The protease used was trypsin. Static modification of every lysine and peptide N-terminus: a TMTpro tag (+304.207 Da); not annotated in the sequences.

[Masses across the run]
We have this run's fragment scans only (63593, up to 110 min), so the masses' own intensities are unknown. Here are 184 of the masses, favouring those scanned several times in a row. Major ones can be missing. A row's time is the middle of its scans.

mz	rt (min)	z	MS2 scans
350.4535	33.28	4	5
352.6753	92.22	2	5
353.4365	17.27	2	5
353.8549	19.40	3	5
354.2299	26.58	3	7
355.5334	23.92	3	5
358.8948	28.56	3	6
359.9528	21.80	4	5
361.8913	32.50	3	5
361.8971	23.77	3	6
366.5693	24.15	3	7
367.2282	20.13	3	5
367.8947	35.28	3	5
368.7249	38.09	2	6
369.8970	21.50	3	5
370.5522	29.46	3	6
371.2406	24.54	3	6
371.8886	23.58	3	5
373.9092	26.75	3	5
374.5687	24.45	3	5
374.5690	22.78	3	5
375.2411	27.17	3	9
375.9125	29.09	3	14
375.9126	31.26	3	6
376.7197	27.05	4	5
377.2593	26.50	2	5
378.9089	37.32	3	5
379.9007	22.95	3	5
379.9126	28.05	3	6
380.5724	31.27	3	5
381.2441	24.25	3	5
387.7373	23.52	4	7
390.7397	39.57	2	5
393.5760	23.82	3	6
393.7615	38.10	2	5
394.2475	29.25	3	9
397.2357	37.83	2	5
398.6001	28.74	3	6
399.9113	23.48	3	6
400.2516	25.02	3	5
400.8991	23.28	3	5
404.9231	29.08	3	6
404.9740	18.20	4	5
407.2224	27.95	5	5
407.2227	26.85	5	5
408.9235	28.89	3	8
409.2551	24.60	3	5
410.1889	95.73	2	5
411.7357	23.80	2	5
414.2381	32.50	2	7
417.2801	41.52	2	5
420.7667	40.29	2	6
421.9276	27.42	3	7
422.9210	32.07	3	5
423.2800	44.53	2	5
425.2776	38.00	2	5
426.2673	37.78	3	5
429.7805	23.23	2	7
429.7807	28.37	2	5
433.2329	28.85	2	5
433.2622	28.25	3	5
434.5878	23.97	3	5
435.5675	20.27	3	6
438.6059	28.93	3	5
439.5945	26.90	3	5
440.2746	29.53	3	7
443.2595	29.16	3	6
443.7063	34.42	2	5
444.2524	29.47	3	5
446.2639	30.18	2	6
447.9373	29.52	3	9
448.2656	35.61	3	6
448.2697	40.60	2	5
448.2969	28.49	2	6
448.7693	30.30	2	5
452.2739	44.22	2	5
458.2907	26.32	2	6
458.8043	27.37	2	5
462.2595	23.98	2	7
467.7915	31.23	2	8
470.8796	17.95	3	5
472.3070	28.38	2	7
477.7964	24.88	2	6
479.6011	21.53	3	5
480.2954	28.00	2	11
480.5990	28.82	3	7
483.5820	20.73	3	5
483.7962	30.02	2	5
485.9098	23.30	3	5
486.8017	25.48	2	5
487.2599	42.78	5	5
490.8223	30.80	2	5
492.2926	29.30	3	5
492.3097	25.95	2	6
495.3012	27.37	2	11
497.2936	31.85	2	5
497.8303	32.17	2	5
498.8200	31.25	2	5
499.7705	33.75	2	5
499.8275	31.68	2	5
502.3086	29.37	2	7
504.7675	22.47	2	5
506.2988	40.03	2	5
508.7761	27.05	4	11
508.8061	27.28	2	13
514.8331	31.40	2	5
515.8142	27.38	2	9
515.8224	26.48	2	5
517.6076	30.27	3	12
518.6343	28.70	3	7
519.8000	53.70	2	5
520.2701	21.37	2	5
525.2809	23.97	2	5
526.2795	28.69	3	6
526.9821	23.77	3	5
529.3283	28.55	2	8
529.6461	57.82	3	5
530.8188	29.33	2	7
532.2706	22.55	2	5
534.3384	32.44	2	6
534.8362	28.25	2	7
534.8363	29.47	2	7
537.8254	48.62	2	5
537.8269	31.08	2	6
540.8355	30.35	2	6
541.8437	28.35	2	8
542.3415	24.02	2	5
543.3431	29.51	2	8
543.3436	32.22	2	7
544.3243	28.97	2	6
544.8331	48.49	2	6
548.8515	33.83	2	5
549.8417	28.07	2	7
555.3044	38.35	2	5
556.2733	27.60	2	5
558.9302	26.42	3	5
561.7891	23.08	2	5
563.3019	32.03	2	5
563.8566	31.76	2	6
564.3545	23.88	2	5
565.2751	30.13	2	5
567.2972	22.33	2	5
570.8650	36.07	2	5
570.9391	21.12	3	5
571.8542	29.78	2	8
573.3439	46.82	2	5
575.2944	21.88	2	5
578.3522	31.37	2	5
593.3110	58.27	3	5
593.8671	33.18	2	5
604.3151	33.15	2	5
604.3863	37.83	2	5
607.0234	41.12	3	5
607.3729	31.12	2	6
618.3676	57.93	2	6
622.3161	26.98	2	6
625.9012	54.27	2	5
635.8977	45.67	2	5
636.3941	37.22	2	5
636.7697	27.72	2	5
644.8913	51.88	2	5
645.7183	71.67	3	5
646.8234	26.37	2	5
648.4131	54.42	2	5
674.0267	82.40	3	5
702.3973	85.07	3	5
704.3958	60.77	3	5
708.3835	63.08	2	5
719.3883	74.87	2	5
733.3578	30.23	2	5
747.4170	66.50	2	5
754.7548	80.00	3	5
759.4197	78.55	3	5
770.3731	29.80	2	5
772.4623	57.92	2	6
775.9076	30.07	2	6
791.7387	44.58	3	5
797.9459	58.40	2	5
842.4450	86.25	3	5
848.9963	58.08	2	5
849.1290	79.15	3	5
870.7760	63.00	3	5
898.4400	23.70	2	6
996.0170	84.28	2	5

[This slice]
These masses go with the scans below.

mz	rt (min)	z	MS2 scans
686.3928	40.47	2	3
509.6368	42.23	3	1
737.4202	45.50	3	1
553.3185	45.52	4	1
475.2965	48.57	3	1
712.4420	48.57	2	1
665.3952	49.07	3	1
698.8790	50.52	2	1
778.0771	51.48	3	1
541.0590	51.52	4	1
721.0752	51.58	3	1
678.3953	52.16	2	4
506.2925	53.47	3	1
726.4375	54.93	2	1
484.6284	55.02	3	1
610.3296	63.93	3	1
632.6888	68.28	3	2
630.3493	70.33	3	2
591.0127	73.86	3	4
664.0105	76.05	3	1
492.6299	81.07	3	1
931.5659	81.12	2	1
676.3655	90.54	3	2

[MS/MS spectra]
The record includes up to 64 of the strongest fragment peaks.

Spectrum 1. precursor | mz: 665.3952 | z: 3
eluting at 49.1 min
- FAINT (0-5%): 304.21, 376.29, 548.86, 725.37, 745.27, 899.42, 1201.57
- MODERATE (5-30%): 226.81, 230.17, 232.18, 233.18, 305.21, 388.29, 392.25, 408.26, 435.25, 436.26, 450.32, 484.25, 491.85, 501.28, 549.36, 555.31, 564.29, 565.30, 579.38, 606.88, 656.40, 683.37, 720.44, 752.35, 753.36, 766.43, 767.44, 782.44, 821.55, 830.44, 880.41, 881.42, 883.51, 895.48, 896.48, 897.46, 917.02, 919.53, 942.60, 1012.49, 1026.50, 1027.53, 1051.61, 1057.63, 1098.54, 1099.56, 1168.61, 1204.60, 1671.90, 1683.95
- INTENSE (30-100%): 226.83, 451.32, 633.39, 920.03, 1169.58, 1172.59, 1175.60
Matched peaks: 451.32 = y1 +K | 491.85 = y3++ +VK | 549.36 = y4++ +D | 606.88 = y5++ +N[Deamidated] | 656.40 = y6++ +V | 720.44 = y7++ +Q | 392.25 = b1 +S | 555.31 = b2 +Y | 683.37 = b3 +Q | 782.44 = b4 +V | 897.46 = b5 +N[Deamidated] | 1012.49 = b6 +D | 305.21 = cleaved tag
Best candidate: SYQVN[Deamidated]DVKK
Assignment confidence: 0.99

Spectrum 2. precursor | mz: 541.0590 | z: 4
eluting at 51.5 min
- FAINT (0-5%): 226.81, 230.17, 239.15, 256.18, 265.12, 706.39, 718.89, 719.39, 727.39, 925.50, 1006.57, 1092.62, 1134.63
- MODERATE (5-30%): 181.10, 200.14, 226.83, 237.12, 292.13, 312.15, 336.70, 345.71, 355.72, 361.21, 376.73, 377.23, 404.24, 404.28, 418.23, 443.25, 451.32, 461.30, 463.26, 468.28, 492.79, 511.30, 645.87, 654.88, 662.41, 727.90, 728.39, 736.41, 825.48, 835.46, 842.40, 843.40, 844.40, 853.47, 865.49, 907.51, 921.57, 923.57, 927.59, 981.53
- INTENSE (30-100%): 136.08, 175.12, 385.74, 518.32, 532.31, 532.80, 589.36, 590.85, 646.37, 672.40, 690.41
Matched peaks: 175.12 = y1 +R | 385.74 = y6++ | 443.25 = y7++ +D | 492.79 = y8++ +V | 361.21 = y9+++ +P | 590.85 = y10++ +V | 654.88 = y11++ +Q | 736.41 = y12++ +Y | 404.28 = b1 +V | 461.30 = b2 +G | 518.32 = b3 +G | 589.36 = b4 +A | 690.41 = b5 +T | 853.47 = b6 +Y | 981.53 = b7 +Q | 376.73 = y6-H2O++ | 377.23 = y6-NH3++ | 532.31 = y9-H2O++ | 532.80 = y9-NH3++ | 645.87 = y11-H2O++ | 646.37 = y11-NH3++ | 727.90 = y12-NH3++ | 672.40 = b5-H2O | 835.46 = b6-H2O | 662.41 = a5 | 825.48 = a6 | 237.12 = int. TY-CO | 256.18 = int. VR | 265.12 = int. TY | 292.13 = int. YQ | 312.15 = int. PVD | 136.08 = immonium Y
Best candidate: VGGATYQVPVDVRPSRR
Assignment confidence: 0.99

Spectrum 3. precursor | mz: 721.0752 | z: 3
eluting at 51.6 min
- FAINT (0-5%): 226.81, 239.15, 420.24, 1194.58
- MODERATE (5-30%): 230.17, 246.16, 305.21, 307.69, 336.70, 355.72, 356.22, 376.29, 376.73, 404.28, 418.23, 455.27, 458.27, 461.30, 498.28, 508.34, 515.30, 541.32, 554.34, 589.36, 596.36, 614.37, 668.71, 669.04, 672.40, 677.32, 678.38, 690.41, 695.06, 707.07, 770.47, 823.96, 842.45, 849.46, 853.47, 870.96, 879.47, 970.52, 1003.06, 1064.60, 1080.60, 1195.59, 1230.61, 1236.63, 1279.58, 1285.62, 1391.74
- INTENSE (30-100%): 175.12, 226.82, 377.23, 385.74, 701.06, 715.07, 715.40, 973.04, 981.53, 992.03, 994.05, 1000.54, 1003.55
The same neutral mass as scan 2, at another charge and at about the same time. Shared peaks include that scan's b1, b2, b4, b5, b6, b7, y1 and y6++.
Matched peaks: 175.12 = y1 +R | 515.30 = y4 +PSR | 770.47 = y6 +VR | 385.74 = y6++ | 541.32 = y9++ +PVD | 879.47 = y16++ | 404.28 = b1 +V | 461.30 = b2 +G | 589.36 = b4 +GA | 690.41 = b5 +T | 853.47 = b6 +Y | 981.53 = b7 +Q | 1080.60 = b8 +V | 1391.74 = b11 +PVD | 823.96 = b13++ +VR | 994.05 = b16++ +PSR | 498.28 = y4-NH3 | 376.73 = y6-H2O++ | 377.23 = y6-NH3++ | 1064.60 = y9-NH3 | 842.45 = y15-NH3++ | 870.96 = y16-NH3++ | 672.40 = b5-H2O | 376.29 = a1 | 715.07 = p-H2O+++ | 715.40 = p-NH3+++ | 305.21 = cleaved tag
Best candidate: VGGATYQVPVDVRPSRR
Assignment confidence: 0.99

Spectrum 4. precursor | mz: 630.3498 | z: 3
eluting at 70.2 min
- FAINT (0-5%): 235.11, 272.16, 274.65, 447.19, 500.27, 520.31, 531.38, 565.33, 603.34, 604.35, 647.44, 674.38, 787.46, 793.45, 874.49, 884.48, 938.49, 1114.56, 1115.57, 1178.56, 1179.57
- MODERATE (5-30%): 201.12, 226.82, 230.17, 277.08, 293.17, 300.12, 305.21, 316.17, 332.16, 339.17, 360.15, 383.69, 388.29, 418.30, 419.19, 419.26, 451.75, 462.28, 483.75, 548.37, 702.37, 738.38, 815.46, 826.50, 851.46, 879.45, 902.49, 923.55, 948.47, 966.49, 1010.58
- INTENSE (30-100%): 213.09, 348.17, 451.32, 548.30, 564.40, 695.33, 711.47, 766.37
Matched peaks: 451.32 = y1 +K | 564.40 = y2 +I | 711.47 = y3 +F | 826.50 = y4 +D | 923.55 = y5 +P | 462.28 = y5++ | 1010.58 = y6 +S | 419.26 = b1 +N | 548.30 = b2 +E | 695.33 = b3 +M[Oxidation] | 766.37 = b4 +A | 879.45 = b5 +L | 966.49 = b6 +S | 1178.56 = b8 +PD | 702.37 = b4-CH4SO | 815.46 = b5-CH4SO | 902.49 = b6-CH4SO | 948.47 = b6-H2O | 1114.56 = b8-CH4SO | 520.31 = a2 | 738.38 = a4 | 851.46 = a5 | 938.49 = a6 | 201.12 = int. LS | 213.09 = int. PD | 272.16 = int. ALS | 277.08 = int. EM[Oxidation] | 300.12 = int. SPD | 360.15 = int. PDF | 419.19 = int. M[Oxidation]ALS | 447.19 = int. SPDF | 305.21 = cleaved tag | 1179.57 = b8 M+1
Best candidate: NEM[Oxidation]ALSPDFIK
Assignment confidence: 0.99

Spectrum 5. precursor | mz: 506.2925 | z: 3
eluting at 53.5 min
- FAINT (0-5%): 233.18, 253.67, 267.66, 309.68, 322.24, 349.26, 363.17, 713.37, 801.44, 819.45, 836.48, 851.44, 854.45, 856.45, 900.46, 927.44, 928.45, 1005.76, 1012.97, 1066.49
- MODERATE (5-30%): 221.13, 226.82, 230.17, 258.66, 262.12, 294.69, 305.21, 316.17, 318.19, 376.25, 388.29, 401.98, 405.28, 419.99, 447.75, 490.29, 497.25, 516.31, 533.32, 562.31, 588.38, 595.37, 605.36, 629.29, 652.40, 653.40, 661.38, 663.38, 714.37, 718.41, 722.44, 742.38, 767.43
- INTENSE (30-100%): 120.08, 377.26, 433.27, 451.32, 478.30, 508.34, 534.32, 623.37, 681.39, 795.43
Matched peaks: 451.32 = y1 +K | 508.34 = y2 +G | 595.37 = y3 +S | 652.40 = y4 +G | 376.25 = b1 +A | 433.27 = b2 +G | 661.38 = b4 +DI | 718.41 = b5 +G | 405.28 = a2 | 262.12 = int. GFG | 120.08 = immonium F | 305.21 = cleaved tag
Best candidate: AGDIGFGSGK
Assignment confidence: 0.99

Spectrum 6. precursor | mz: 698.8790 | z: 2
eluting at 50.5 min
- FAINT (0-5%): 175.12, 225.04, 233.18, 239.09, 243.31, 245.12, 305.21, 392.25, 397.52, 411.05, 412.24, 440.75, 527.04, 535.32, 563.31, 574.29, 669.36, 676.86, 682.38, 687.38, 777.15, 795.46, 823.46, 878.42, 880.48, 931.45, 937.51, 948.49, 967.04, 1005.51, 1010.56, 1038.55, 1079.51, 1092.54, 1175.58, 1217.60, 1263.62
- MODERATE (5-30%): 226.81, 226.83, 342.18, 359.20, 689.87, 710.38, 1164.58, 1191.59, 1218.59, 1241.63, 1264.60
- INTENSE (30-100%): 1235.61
Matched peaks: 175.12 = y1 +R | 359.20 = y3 +PS | 574.29 = y6 +GGT | 687.38 = y7 +L | 948.49 = y9 +NF | 1005.51 = y10 +G | 392.25 = b1 +S | 563.31 = b3 +GN | 710.38 = b4 +F | 823.46 = b5 +L | 880.48 = b6 +G | 937.51 = b7 +G | 1038.55 = b8 +T | 245.12 = y2-NH3 | 342.18 = y3-NH3 | 535.32 = a3 | 682.38 = a4 | 795.46 = a5 | 1010.56 = a8 | 689.87 = p-H2O++ | 305.21 = cleaved tag
Best candidate: SGNFLGGTPSR
Assignment confidence: 0.99

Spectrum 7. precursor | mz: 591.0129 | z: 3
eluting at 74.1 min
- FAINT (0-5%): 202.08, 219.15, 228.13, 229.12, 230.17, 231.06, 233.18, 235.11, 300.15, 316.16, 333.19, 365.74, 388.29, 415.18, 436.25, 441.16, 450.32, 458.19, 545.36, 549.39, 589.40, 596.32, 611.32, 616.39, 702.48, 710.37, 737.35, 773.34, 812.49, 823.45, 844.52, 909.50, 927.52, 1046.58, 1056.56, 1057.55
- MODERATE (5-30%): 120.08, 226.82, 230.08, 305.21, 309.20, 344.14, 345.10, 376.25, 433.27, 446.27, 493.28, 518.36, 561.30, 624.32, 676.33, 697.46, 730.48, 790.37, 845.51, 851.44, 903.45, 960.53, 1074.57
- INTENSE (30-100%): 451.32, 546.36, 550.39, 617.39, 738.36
Matched peaks: 451.32 = y1 +K | 550.39 = y2 +V | 697.46 = y3 +F | 376.25 = b1 +A | 433.27 = b2 +G | 546.36 = b3 +I | 617.39 = b4 +A | 730.48 = b5 +L | 845.51 = b6 +N[Deamidated] | 960.53 = b7 +D | 1074.57 = b8 +N | 909.50 = y5-NH3 | 1056.56 = b8-H2O | 1057.55 = b8-NH3 | 518.36 = a3 | 589.40 = a4 | 702.48 = a5 | 1046.58 = a8 | 202.08 = int. DN-CO | 229.12 = int. LN[Deamidated] | 230.08 = int. DN | 231.06 = int. N[Deamidated]D | 300.15 = int. ALN[Deamidated] | 344.14 = int. LN[Deamidated]D | 345.10 = int. N[Deamidated]DN | 415.18 = int. ALN[Deamidated]D | 458.19 = int. LN[Deamidated]DN | 120.08 = immonium F | 305.21 = cleaved tag
Best candidate: AGIALN[Deamidated]DNFVK
Assignment confidence: 0.50
Other contenders: AGIALNDN[Deamidated]FVK 0.45
Positional isomers that this scan does not fully resolve.

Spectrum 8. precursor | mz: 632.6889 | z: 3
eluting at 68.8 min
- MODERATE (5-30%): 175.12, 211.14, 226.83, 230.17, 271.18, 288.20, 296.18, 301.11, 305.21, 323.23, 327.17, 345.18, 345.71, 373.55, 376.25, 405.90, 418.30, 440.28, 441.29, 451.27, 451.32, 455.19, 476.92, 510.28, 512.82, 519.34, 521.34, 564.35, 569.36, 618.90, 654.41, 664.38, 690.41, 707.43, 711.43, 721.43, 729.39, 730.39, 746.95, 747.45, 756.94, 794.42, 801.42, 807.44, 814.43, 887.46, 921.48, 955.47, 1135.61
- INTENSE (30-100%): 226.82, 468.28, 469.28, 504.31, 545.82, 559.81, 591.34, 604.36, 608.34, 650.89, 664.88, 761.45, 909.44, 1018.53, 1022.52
Matched peaks: 175.12 = y1 +R | 794.42 = y7 | 909.44 = y8 +N[Deamidated] | 1022.52 = y9 +L | 1135.61 = y10 +I | 376.25 = b1 +A | 591.34 = b3 +SQ | 690.41 = b4 +V | 761.45 = b5 +A | 301.11 = int. N[Deamidated]AN | 305.21 = cleaved tag
Best candidate: ASQVAILN[Deamidated]ANYIASR
Assignment confidence: 0.95

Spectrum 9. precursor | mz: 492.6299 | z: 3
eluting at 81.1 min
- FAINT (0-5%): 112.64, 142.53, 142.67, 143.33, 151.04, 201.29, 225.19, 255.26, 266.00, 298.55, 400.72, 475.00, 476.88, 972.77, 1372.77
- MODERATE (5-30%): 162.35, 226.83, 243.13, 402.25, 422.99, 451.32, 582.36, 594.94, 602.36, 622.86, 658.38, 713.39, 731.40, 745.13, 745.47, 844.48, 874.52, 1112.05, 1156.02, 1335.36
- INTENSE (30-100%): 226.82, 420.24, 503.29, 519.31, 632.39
Matched peaks: 402.25 = y4 | 503.29 = y5 +T | 602.36 = y6 +V | 731.40 = y7 +E | 844.48 = y8 +L | 420.24 = b1 +D | 519.31 = b2 +V | 632.39 = b3 +I | 745.47 = b4 +L | 874.52 = b5 +E | 713.39 = y7-H2O | 243.13 = int. LE
Best candidate: DVILEVTGGIR
Assignment confidence: 0.99

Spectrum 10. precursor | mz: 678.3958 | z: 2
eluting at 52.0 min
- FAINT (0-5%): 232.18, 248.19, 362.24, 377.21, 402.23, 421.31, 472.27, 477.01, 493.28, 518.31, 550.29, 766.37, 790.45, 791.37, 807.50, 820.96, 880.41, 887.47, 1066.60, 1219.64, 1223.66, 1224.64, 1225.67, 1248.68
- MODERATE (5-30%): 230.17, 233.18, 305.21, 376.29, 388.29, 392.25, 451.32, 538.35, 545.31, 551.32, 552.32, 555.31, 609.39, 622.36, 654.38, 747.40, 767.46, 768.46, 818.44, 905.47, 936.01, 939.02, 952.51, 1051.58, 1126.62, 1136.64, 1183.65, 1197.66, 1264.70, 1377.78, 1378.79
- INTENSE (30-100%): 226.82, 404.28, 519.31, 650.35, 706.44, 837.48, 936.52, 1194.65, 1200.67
Matched peaks: 451.32 = y1 +K | 538.35 = y2 +S | 609.39 = y3 +A | 706.44 = y4 +P | 837.48 = y5 +M | 952.51 = y6 +D | 404.28 = b1 +V | 519.31 = b2 +D | 650.35 = b3 +M | 747.40 = b4 +P | 818.44 = b5 +A | 905.47 = b6 +S | 887.47 = b6-H2O | 376.29 = a1 | 622.36 = a3 | 790.45 = a5 | 305.21 = cleaved tag
Best candidate: VDMPASK
Assignment confidence: 0.99

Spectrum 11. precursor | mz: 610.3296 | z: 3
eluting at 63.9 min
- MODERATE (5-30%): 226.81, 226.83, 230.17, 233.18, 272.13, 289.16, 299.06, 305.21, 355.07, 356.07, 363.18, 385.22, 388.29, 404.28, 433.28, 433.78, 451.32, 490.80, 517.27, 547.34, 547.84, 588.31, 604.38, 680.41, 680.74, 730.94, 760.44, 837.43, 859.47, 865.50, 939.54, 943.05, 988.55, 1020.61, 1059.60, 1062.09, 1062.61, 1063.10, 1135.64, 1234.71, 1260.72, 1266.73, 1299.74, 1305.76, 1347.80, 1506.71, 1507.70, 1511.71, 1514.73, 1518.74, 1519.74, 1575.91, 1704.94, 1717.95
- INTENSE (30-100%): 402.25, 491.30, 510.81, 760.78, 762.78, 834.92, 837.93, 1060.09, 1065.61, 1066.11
Matched peaks: nothing assigned
Best candidate: no peptide assigned

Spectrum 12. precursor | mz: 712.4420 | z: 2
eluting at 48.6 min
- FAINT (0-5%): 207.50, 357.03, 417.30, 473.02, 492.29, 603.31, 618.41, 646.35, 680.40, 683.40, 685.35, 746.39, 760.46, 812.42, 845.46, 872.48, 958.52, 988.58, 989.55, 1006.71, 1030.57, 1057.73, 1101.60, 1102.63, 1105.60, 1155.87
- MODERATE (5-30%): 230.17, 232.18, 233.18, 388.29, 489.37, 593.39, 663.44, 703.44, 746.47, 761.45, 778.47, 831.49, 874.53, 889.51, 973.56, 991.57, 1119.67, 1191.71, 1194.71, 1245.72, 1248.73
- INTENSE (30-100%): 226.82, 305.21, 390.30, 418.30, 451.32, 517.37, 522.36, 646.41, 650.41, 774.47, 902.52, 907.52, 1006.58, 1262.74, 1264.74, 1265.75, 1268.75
Matched peaks: 451.32 = y1 +K | 522.36 = y2 +A | 593.39 = y3 +A | 650.41 = y4 +G | 778.47 = y5 +Q | 907.52 = y6 +E | 1006.58 = y7 +V | 418.30 = b1 +I | 517.37 = b2 +V | 646.41 = b3 +E | 774.47 = b4 +Q | 831.49 = b5 +G | 902.52 = b6 +A | 973.56 = b7 +A | 761.45 = y5-NH3 | 889.51 = y6-H2O | 989.55 = y7-NH3 | 390.30 = a1 | 489.37 = a2 | 618.41 = a3 | 746.47 = a4 | 874.53 = a6 | 703.44 = p-H2O++ | 305.21 = cleaved tag
Best candidate: IVEQGAAK
Assignment confidence: 0.99

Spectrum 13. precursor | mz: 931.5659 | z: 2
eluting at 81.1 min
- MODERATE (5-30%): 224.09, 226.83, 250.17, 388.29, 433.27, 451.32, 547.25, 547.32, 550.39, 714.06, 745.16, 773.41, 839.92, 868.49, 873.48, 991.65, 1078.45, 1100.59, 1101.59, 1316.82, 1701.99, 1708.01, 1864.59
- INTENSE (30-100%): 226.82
Matched peaks: 451.32 = y1 +K | 550.39 = y2 +V | 433.27 = b1 +Q | 547.32 = b2 +N | 773.41 = b4 +PE | 1100.59 = b7 +VLD
Best candidate: QNPEVLDVLVK
Assignment confidence: 0.99

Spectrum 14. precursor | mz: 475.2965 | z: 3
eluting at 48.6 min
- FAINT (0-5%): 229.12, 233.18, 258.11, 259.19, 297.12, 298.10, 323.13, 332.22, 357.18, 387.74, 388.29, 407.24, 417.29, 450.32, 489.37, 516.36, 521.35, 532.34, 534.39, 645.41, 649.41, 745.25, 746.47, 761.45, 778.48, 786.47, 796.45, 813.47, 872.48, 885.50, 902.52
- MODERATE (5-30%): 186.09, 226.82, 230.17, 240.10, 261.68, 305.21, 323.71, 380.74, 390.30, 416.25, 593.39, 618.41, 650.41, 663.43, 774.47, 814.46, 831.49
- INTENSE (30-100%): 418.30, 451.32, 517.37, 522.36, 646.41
The same neutral mass as scan 12, in a different charge state and at about the same time. The peaks in common include that scan's b4, b5, b6, y1, y2, y3, y4 and y5.
Matched peaks: 451.32 = y1 +K | 522.36 = y2 +A | 261.68 = y2++ | 593.39 = y3 +A | 650.41 = y4 +G | 778.48 = y5 +Q | 418.30 = b1 +I | 517.37 = b2 +V | 646.41 = b3 +E | 774.47 = b4 +Q | 831.49 = b5 +G | 902.52 = b6 +A | 761.45 = y5-NH3 | 813.47 = b5-H2O | 814.46 = b5-NH3 | 885.50 = b6-NH3 | 390.30 = a1 | 489.37 = a2 | 618.41 = a3 | 746.47 = a4 | 186.09 = int. QG | 229.12 = int. VE | 240.10 = int. EQ-H2O | 258.11 = int. EQ | 357.18 = int. VEQ | 305.21 = cleaved tag
Best candidate: IVEQGAAK
Assignment confidence: 0.99

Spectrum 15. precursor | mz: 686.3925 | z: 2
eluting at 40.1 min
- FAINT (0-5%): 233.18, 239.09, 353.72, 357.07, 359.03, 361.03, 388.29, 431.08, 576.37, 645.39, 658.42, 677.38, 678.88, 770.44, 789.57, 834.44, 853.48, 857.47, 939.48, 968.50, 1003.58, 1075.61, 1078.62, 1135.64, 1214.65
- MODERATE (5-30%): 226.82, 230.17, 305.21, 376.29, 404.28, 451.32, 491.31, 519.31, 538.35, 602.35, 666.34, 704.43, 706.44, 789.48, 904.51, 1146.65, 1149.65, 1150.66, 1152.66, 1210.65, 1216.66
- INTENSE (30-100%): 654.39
Relative to scan 10, the neutral mass is about 15.99 Da heavier. The peaks in common include scan 10's b1, b2, y1, y2 and y4. Moved by the same mass: scan 10's b3 to 666.34, b5 to 834.44, y5 to 853.48, y6 to 968.50.
Matched peaks: 451.32 = y1 +K | 538.35 = y2 +S | 706.44 = y4 +PA | 353.72 = y4++ | 853.48 = y5 +M[Oxidation] | 968.50 = y6 +D | 404.28 = b1 +V | 519.31 = b2 +D | 666.34 = b3 +M[Oxidation] | 834.44 = b5 +PA | 789.48 = y5-CH4SO | 904.51 = y6-CH4SO | 602.35 = b3-CH4SO | 770.44 = b5-CH4SO | 857.47 = b6-CH4SO | 376.29 = a1 | 491.31 = a2 | 654.39 = p-CH4SO++ | 677.38 = p-H2O++ | 305.21 = cleaved tag
Best candidate: VDM[Oxidation]PASK
Assignment confidence: 0.99

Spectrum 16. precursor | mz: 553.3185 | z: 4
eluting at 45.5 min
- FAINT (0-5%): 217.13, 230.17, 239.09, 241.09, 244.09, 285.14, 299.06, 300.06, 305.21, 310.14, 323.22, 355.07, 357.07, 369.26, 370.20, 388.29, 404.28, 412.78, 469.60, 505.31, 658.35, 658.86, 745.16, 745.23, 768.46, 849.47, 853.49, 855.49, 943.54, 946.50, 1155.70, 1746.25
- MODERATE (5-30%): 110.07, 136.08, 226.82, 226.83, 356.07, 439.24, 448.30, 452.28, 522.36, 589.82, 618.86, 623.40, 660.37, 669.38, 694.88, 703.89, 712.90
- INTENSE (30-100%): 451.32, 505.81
Matched peaks: 451.32 = y1 +K | 522.36 = y2 +A | 623.40 = y3 +T | 369.26 = b1++ +K | 412.78 = b2++ +S | 448.30 = b3++ +A | 505.81 = b4++ +D | 618.86 = b6++ +PE | 669.38 = b7++ +T | 712.90 = b8++ +S | 768.46 = y4-H2O | 855.49 = y5-H2O | 660.37 = b7-H2O++ | 703.89 = b8-H2O++ | 136.08 = immonium Y | 305.21 = cleaved tag
Best candidate: KSADPETSYTAK
Assignment confidence: 0.99

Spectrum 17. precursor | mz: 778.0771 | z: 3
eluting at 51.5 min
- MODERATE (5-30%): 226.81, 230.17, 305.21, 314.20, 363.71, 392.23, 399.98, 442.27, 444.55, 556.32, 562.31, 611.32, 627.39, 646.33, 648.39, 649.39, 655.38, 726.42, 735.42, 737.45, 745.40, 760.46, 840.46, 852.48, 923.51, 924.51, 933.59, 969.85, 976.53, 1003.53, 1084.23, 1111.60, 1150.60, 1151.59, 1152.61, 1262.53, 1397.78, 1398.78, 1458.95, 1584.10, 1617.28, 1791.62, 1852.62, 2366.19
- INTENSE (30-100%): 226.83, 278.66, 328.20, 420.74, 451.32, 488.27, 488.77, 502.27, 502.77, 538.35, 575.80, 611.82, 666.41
Matched peaks: 451.32 = y1 +K | 538.35 = y2 +S | 666.41 = y3 +Q | 737.45 = y4 +A | 852.48 = y5 +D | 923.51 = y6 +A | 1111.60 = y8 +ST | 442.27 = b1 +H | 556.32 = b2 +N | 278.66 = b2++ | 655.38 = b3 +V | 328.20 = b3++ | 726.42 = b4 +A | 363.71 = b4++ | 392.23 = b5++ +G | 840.46 = b6 +G | 420.74 = b6++ | 1003.53 = b7 +Y | 502.27 = b7++ | 1150.60 = b8 +F | 575.80 = b8++ | 611.32 = b9++ +A | 649.39 = y3-NH3 | 627.39 = a3 | 305.21 = cleaved tag | 502.77 = b7++ M+1
Best candidate: HNVAGGYFASTADAQSK
Assignment confidence: 0.99

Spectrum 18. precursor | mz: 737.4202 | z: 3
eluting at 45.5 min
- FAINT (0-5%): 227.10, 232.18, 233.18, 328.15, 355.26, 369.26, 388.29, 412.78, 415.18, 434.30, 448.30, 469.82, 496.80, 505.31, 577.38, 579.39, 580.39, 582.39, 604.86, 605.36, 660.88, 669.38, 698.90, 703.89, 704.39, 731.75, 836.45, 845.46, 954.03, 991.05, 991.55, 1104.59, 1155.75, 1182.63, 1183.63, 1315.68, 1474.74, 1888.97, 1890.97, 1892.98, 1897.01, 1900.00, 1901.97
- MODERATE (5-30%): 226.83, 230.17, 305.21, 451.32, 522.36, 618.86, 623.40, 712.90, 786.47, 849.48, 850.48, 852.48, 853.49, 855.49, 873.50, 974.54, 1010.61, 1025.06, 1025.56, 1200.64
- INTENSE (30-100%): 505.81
Same neutral mass as scan 16, in a different charge state and at about the same time. The peaks in common include scan 16's b3++, b4++, b6++, b7++, b8++, y1, y2 and y3.
Matched peaks: 451.32 = y1 +K | 522.36 = y2 +A | 623.40 = y3 +T | 786.47 = y4 +Y | 873.50 = y5 +S | 974.54 = y6 +T | 1200.64 = y8 +PE | 1315.68 = y9 +D | 369.26 = b1++ +K | 412.78 = b2++ +S | 448.30 = b3++ +A | 1010.61 = b4 +D | 505.81 = b4++ | 618.86 = b6++ +PE | 669.38 = b7++ +T | 712.90 = b8++ +S | 434.30 = y1-NH3 | 855.49 = y5-H2O | 1182.63 = y8-H2O | 496.80 = b4-H2O++ | 703.89 = b8-H2O++ | 227.10 = int. PE | 328.15 = int. PET | 415.18 = int. PETS | 305.21 = cleaved tag | 704.39 = b8-H2O++ M+1 | 1183.63 = y8-H2O M+1
Best candidate: KSADPETSYTAK
Assignment confidence: 0.99

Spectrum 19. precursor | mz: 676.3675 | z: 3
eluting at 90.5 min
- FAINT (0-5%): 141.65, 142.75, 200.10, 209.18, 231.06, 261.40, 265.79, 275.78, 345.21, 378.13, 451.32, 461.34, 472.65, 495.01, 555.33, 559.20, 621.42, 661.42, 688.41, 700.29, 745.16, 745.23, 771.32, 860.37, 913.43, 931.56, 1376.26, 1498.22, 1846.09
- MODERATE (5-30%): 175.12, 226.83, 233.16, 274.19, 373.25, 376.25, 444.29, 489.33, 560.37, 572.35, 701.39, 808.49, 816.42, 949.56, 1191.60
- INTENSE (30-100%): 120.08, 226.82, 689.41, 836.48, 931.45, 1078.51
Matched peaks: 175.12 = y1 +R | 274.19 = y2 +V | 373.25 = y3 +V | 444.29 = y4 +A | 572.35 = y5 +Q | 701.39 = y6 +E | 816.42 = y7 +D | 931.45 = y8 +D | 1078.51 = y9 +F | 1191.60 = y10 +L | 376.25 = b1 +A | 489.33 = b2 +L | 560.37 = b3 +A | 689.41 = b4 +E | 836.48 = b5 +F | 949.56 = b6 +L | 555.33 = y5-NH3 | 913.43 = y8-H2O | 931.56 = b6-H2O | 461.34 = a2 | 661.42 = a4 | 808.49 = a5 | 200.10 = int. QA | 231.06 = int. DD | 378.13 = int. FDD | 120.08 = immonium F
Best candidate: ALAEFLFDDEQAVVR
Assignment confidence: 0.90

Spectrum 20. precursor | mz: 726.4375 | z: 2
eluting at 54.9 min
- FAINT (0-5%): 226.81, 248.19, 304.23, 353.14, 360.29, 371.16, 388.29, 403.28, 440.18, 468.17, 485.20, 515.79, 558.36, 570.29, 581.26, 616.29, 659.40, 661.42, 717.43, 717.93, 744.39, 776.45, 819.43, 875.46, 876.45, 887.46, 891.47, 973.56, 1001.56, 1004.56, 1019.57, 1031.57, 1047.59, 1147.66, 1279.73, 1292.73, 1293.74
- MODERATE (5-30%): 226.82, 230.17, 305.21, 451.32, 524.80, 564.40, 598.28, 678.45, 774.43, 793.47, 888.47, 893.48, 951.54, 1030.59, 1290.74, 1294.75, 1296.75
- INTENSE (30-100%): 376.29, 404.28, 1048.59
Matched peaks: 451.32 = y1 +K | 564.40 = y2 +L | 678.45 = y3 +N | 793.47 = y4 +D | 951.54 = y6 +GT | 1048.59 = y7 +P | 524.80 = y7++ | 404.28 = b1 +V | 558.36 = b3 +PG | 659.40 = b4 +T | 774.43 = b5 +D | 888.47 = b6 +N | 1001.56 = b7 +L | 661.42 = y3-NH3 | 776.45 = y4-NH3 | 1030.59 = y7-H2O | 1031.57 = y7-NH3 | 515.79 = y7-H2O++ | 376.29 = a1 | 973.56 = a7 | 717.43 = p-H2O++ | 717.93 = p-NH3++ | 371.16 = int. PGTD | 485.20 = int. PGTDN | 598.28 = int. PGTDNL | 305.21 = cleaved tag
Best candidate: VPGTDNLK
Assignment confidence: 0.99

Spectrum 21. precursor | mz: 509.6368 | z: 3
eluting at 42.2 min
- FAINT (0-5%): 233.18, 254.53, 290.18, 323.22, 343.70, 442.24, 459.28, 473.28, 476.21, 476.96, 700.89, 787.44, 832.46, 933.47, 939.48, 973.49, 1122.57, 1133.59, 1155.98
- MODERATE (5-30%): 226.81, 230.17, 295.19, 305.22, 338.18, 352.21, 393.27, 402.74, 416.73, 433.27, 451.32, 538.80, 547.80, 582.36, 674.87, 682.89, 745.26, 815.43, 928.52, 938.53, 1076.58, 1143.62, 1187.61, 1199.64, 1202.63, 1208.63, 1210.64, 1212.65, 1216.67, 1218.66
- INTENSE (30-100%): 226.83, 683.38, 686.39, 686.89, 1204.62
Matched peaks: 451.32 = y1 +K | 582.36 = y2 +M | 938.53 = y5 +NEL | 433.27 = b1 +Q | 295.19 = b2++ +R | 352.21 = b3++ +N | 832.46 = b4 +E | 416.73 = b4++ | 473.28 = b5++ +L | 1076.58 = b6 +M | 538.80 = b6++ | 686.39 = b3-NH3 | 343.70 = b3-NH3++ | 815.43 = b4-NH3 | 928.52 = b5-NH3 | 305.22 = cleaved tag
Best candidate: QRNELMK
Assignment confidence: 0.99

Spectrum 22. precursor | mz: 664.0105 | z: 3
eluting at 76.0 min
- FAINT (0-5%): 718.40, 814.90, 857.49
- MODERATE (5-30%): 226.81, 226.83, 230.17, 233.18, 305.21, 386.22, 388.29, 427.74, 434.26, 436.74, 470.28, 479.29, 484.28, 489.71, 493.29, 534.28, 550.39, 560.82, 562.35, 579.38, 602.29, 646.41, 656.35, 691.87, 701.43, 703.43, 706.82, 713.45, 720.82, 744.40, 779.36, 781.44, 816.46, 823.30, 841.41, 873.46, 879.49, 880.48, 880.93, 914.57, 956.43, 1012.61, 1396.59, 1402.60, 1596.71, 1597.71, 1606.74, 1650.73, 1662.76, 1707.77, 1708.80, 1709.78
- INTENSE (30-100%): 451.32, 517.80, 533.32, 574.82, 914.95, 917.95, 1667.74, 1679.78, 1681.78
Matched peaks: 451.32 = y1 +K | 550.39 = y2 +V | 713.45 = y3 +Y | 1012.61 = y5 +LW | 814.90 = y11++ | 841.41 = b6 | 305.21 = cleaved tag
Best candidate: GGYGSDDLWYVK plus a sodium ion in place of a proton (+21.982 Da), site not determined
Assignment confidence: 0.40

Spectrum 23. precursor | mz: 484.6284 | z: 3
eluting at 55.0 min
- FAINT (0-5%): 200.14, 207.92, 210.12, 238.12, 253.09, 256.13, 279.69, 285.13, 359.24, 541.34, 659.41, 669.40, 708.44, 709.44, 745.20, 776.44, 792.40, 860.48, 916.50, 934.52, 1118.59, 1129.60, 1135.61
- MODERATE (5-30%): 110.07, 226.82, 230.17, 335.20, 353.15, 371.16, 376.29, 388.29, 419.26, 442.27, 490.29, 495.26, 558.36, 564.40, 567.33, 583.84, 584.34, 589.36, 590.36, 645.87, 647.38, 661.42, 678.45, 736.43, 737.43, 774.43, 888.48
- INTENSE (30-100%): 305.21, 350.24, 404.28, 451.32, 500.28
Same neutral mass as scan 20, at another charge and at about the same time. Recurring here: scan 20's b1, b3, b4, b5, b6, y1, y2 and y3.
Matched peaks: 451.32 = y1 +K | 564.40 = y2 +L | 678.45 = y3 +N | 404.28 = b1 +V | 558.36 = b3 +PG | 659.41 = b4 +T | 774.43 = b5 +D | 888.48 = b6 +N | 661.42 = y3-NH3 | 776.44 = y4-NH3 | 934.52 = y6-NH3 | 376.29 = a1 | 860.48 = a6 | 238.12 = int. PGT-H2O | 256.13 = int. PGT | 371.16 = int. PGTD | 305.21 = cleaved tag
Best candidate: VPGTDNLK
Assignment confidence: 0.99

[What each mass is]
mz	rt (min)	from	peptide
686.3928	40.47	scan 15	VDM[Oxidation]PASK
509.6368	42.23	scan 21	QRNELMK
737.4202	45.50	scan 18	KSADPETSYTAK
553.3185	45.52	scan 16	KSADPETSYTAK
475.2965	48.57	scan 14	IVEQGAAK
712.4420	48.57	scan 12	IVEQGAAK
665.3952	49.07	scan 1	SYQVN[Deamidated]DVKK
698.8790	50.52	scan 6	SGNFLGGTPSR
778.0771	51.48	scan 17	HNVAGGYFASTADAQSK
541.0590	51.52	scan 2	VGGATYQVPVDVRPSRR
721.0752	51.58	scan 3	VGGATYQVPVDVRPSRR
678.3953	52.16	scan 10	VDMPASK
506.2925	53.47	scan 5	AGDIGFGSGK
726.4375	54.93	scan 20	VPGTDNLK
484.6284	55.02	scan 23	VPGTDNLK
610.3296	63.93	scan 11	unknown
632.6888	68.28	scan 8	ASQVAILN[Deamidated]ANYIASR
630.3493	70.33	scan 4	NEM[Oxidation]ALSPDFIK
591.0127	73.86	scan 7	AGIALN[Deamidated]DNFVK (site uncertain)
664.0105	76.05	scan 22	GGYGSDDLWYVK, carrying a sodium ion in place of a proton (+21.982 Da) at an undetermined site (only a guess)
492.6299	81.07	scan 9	DVILEVTGGIR
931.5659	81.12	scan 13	QNPEVLDVLVK
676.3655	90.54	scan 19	ALAEFLFDDEQAVVR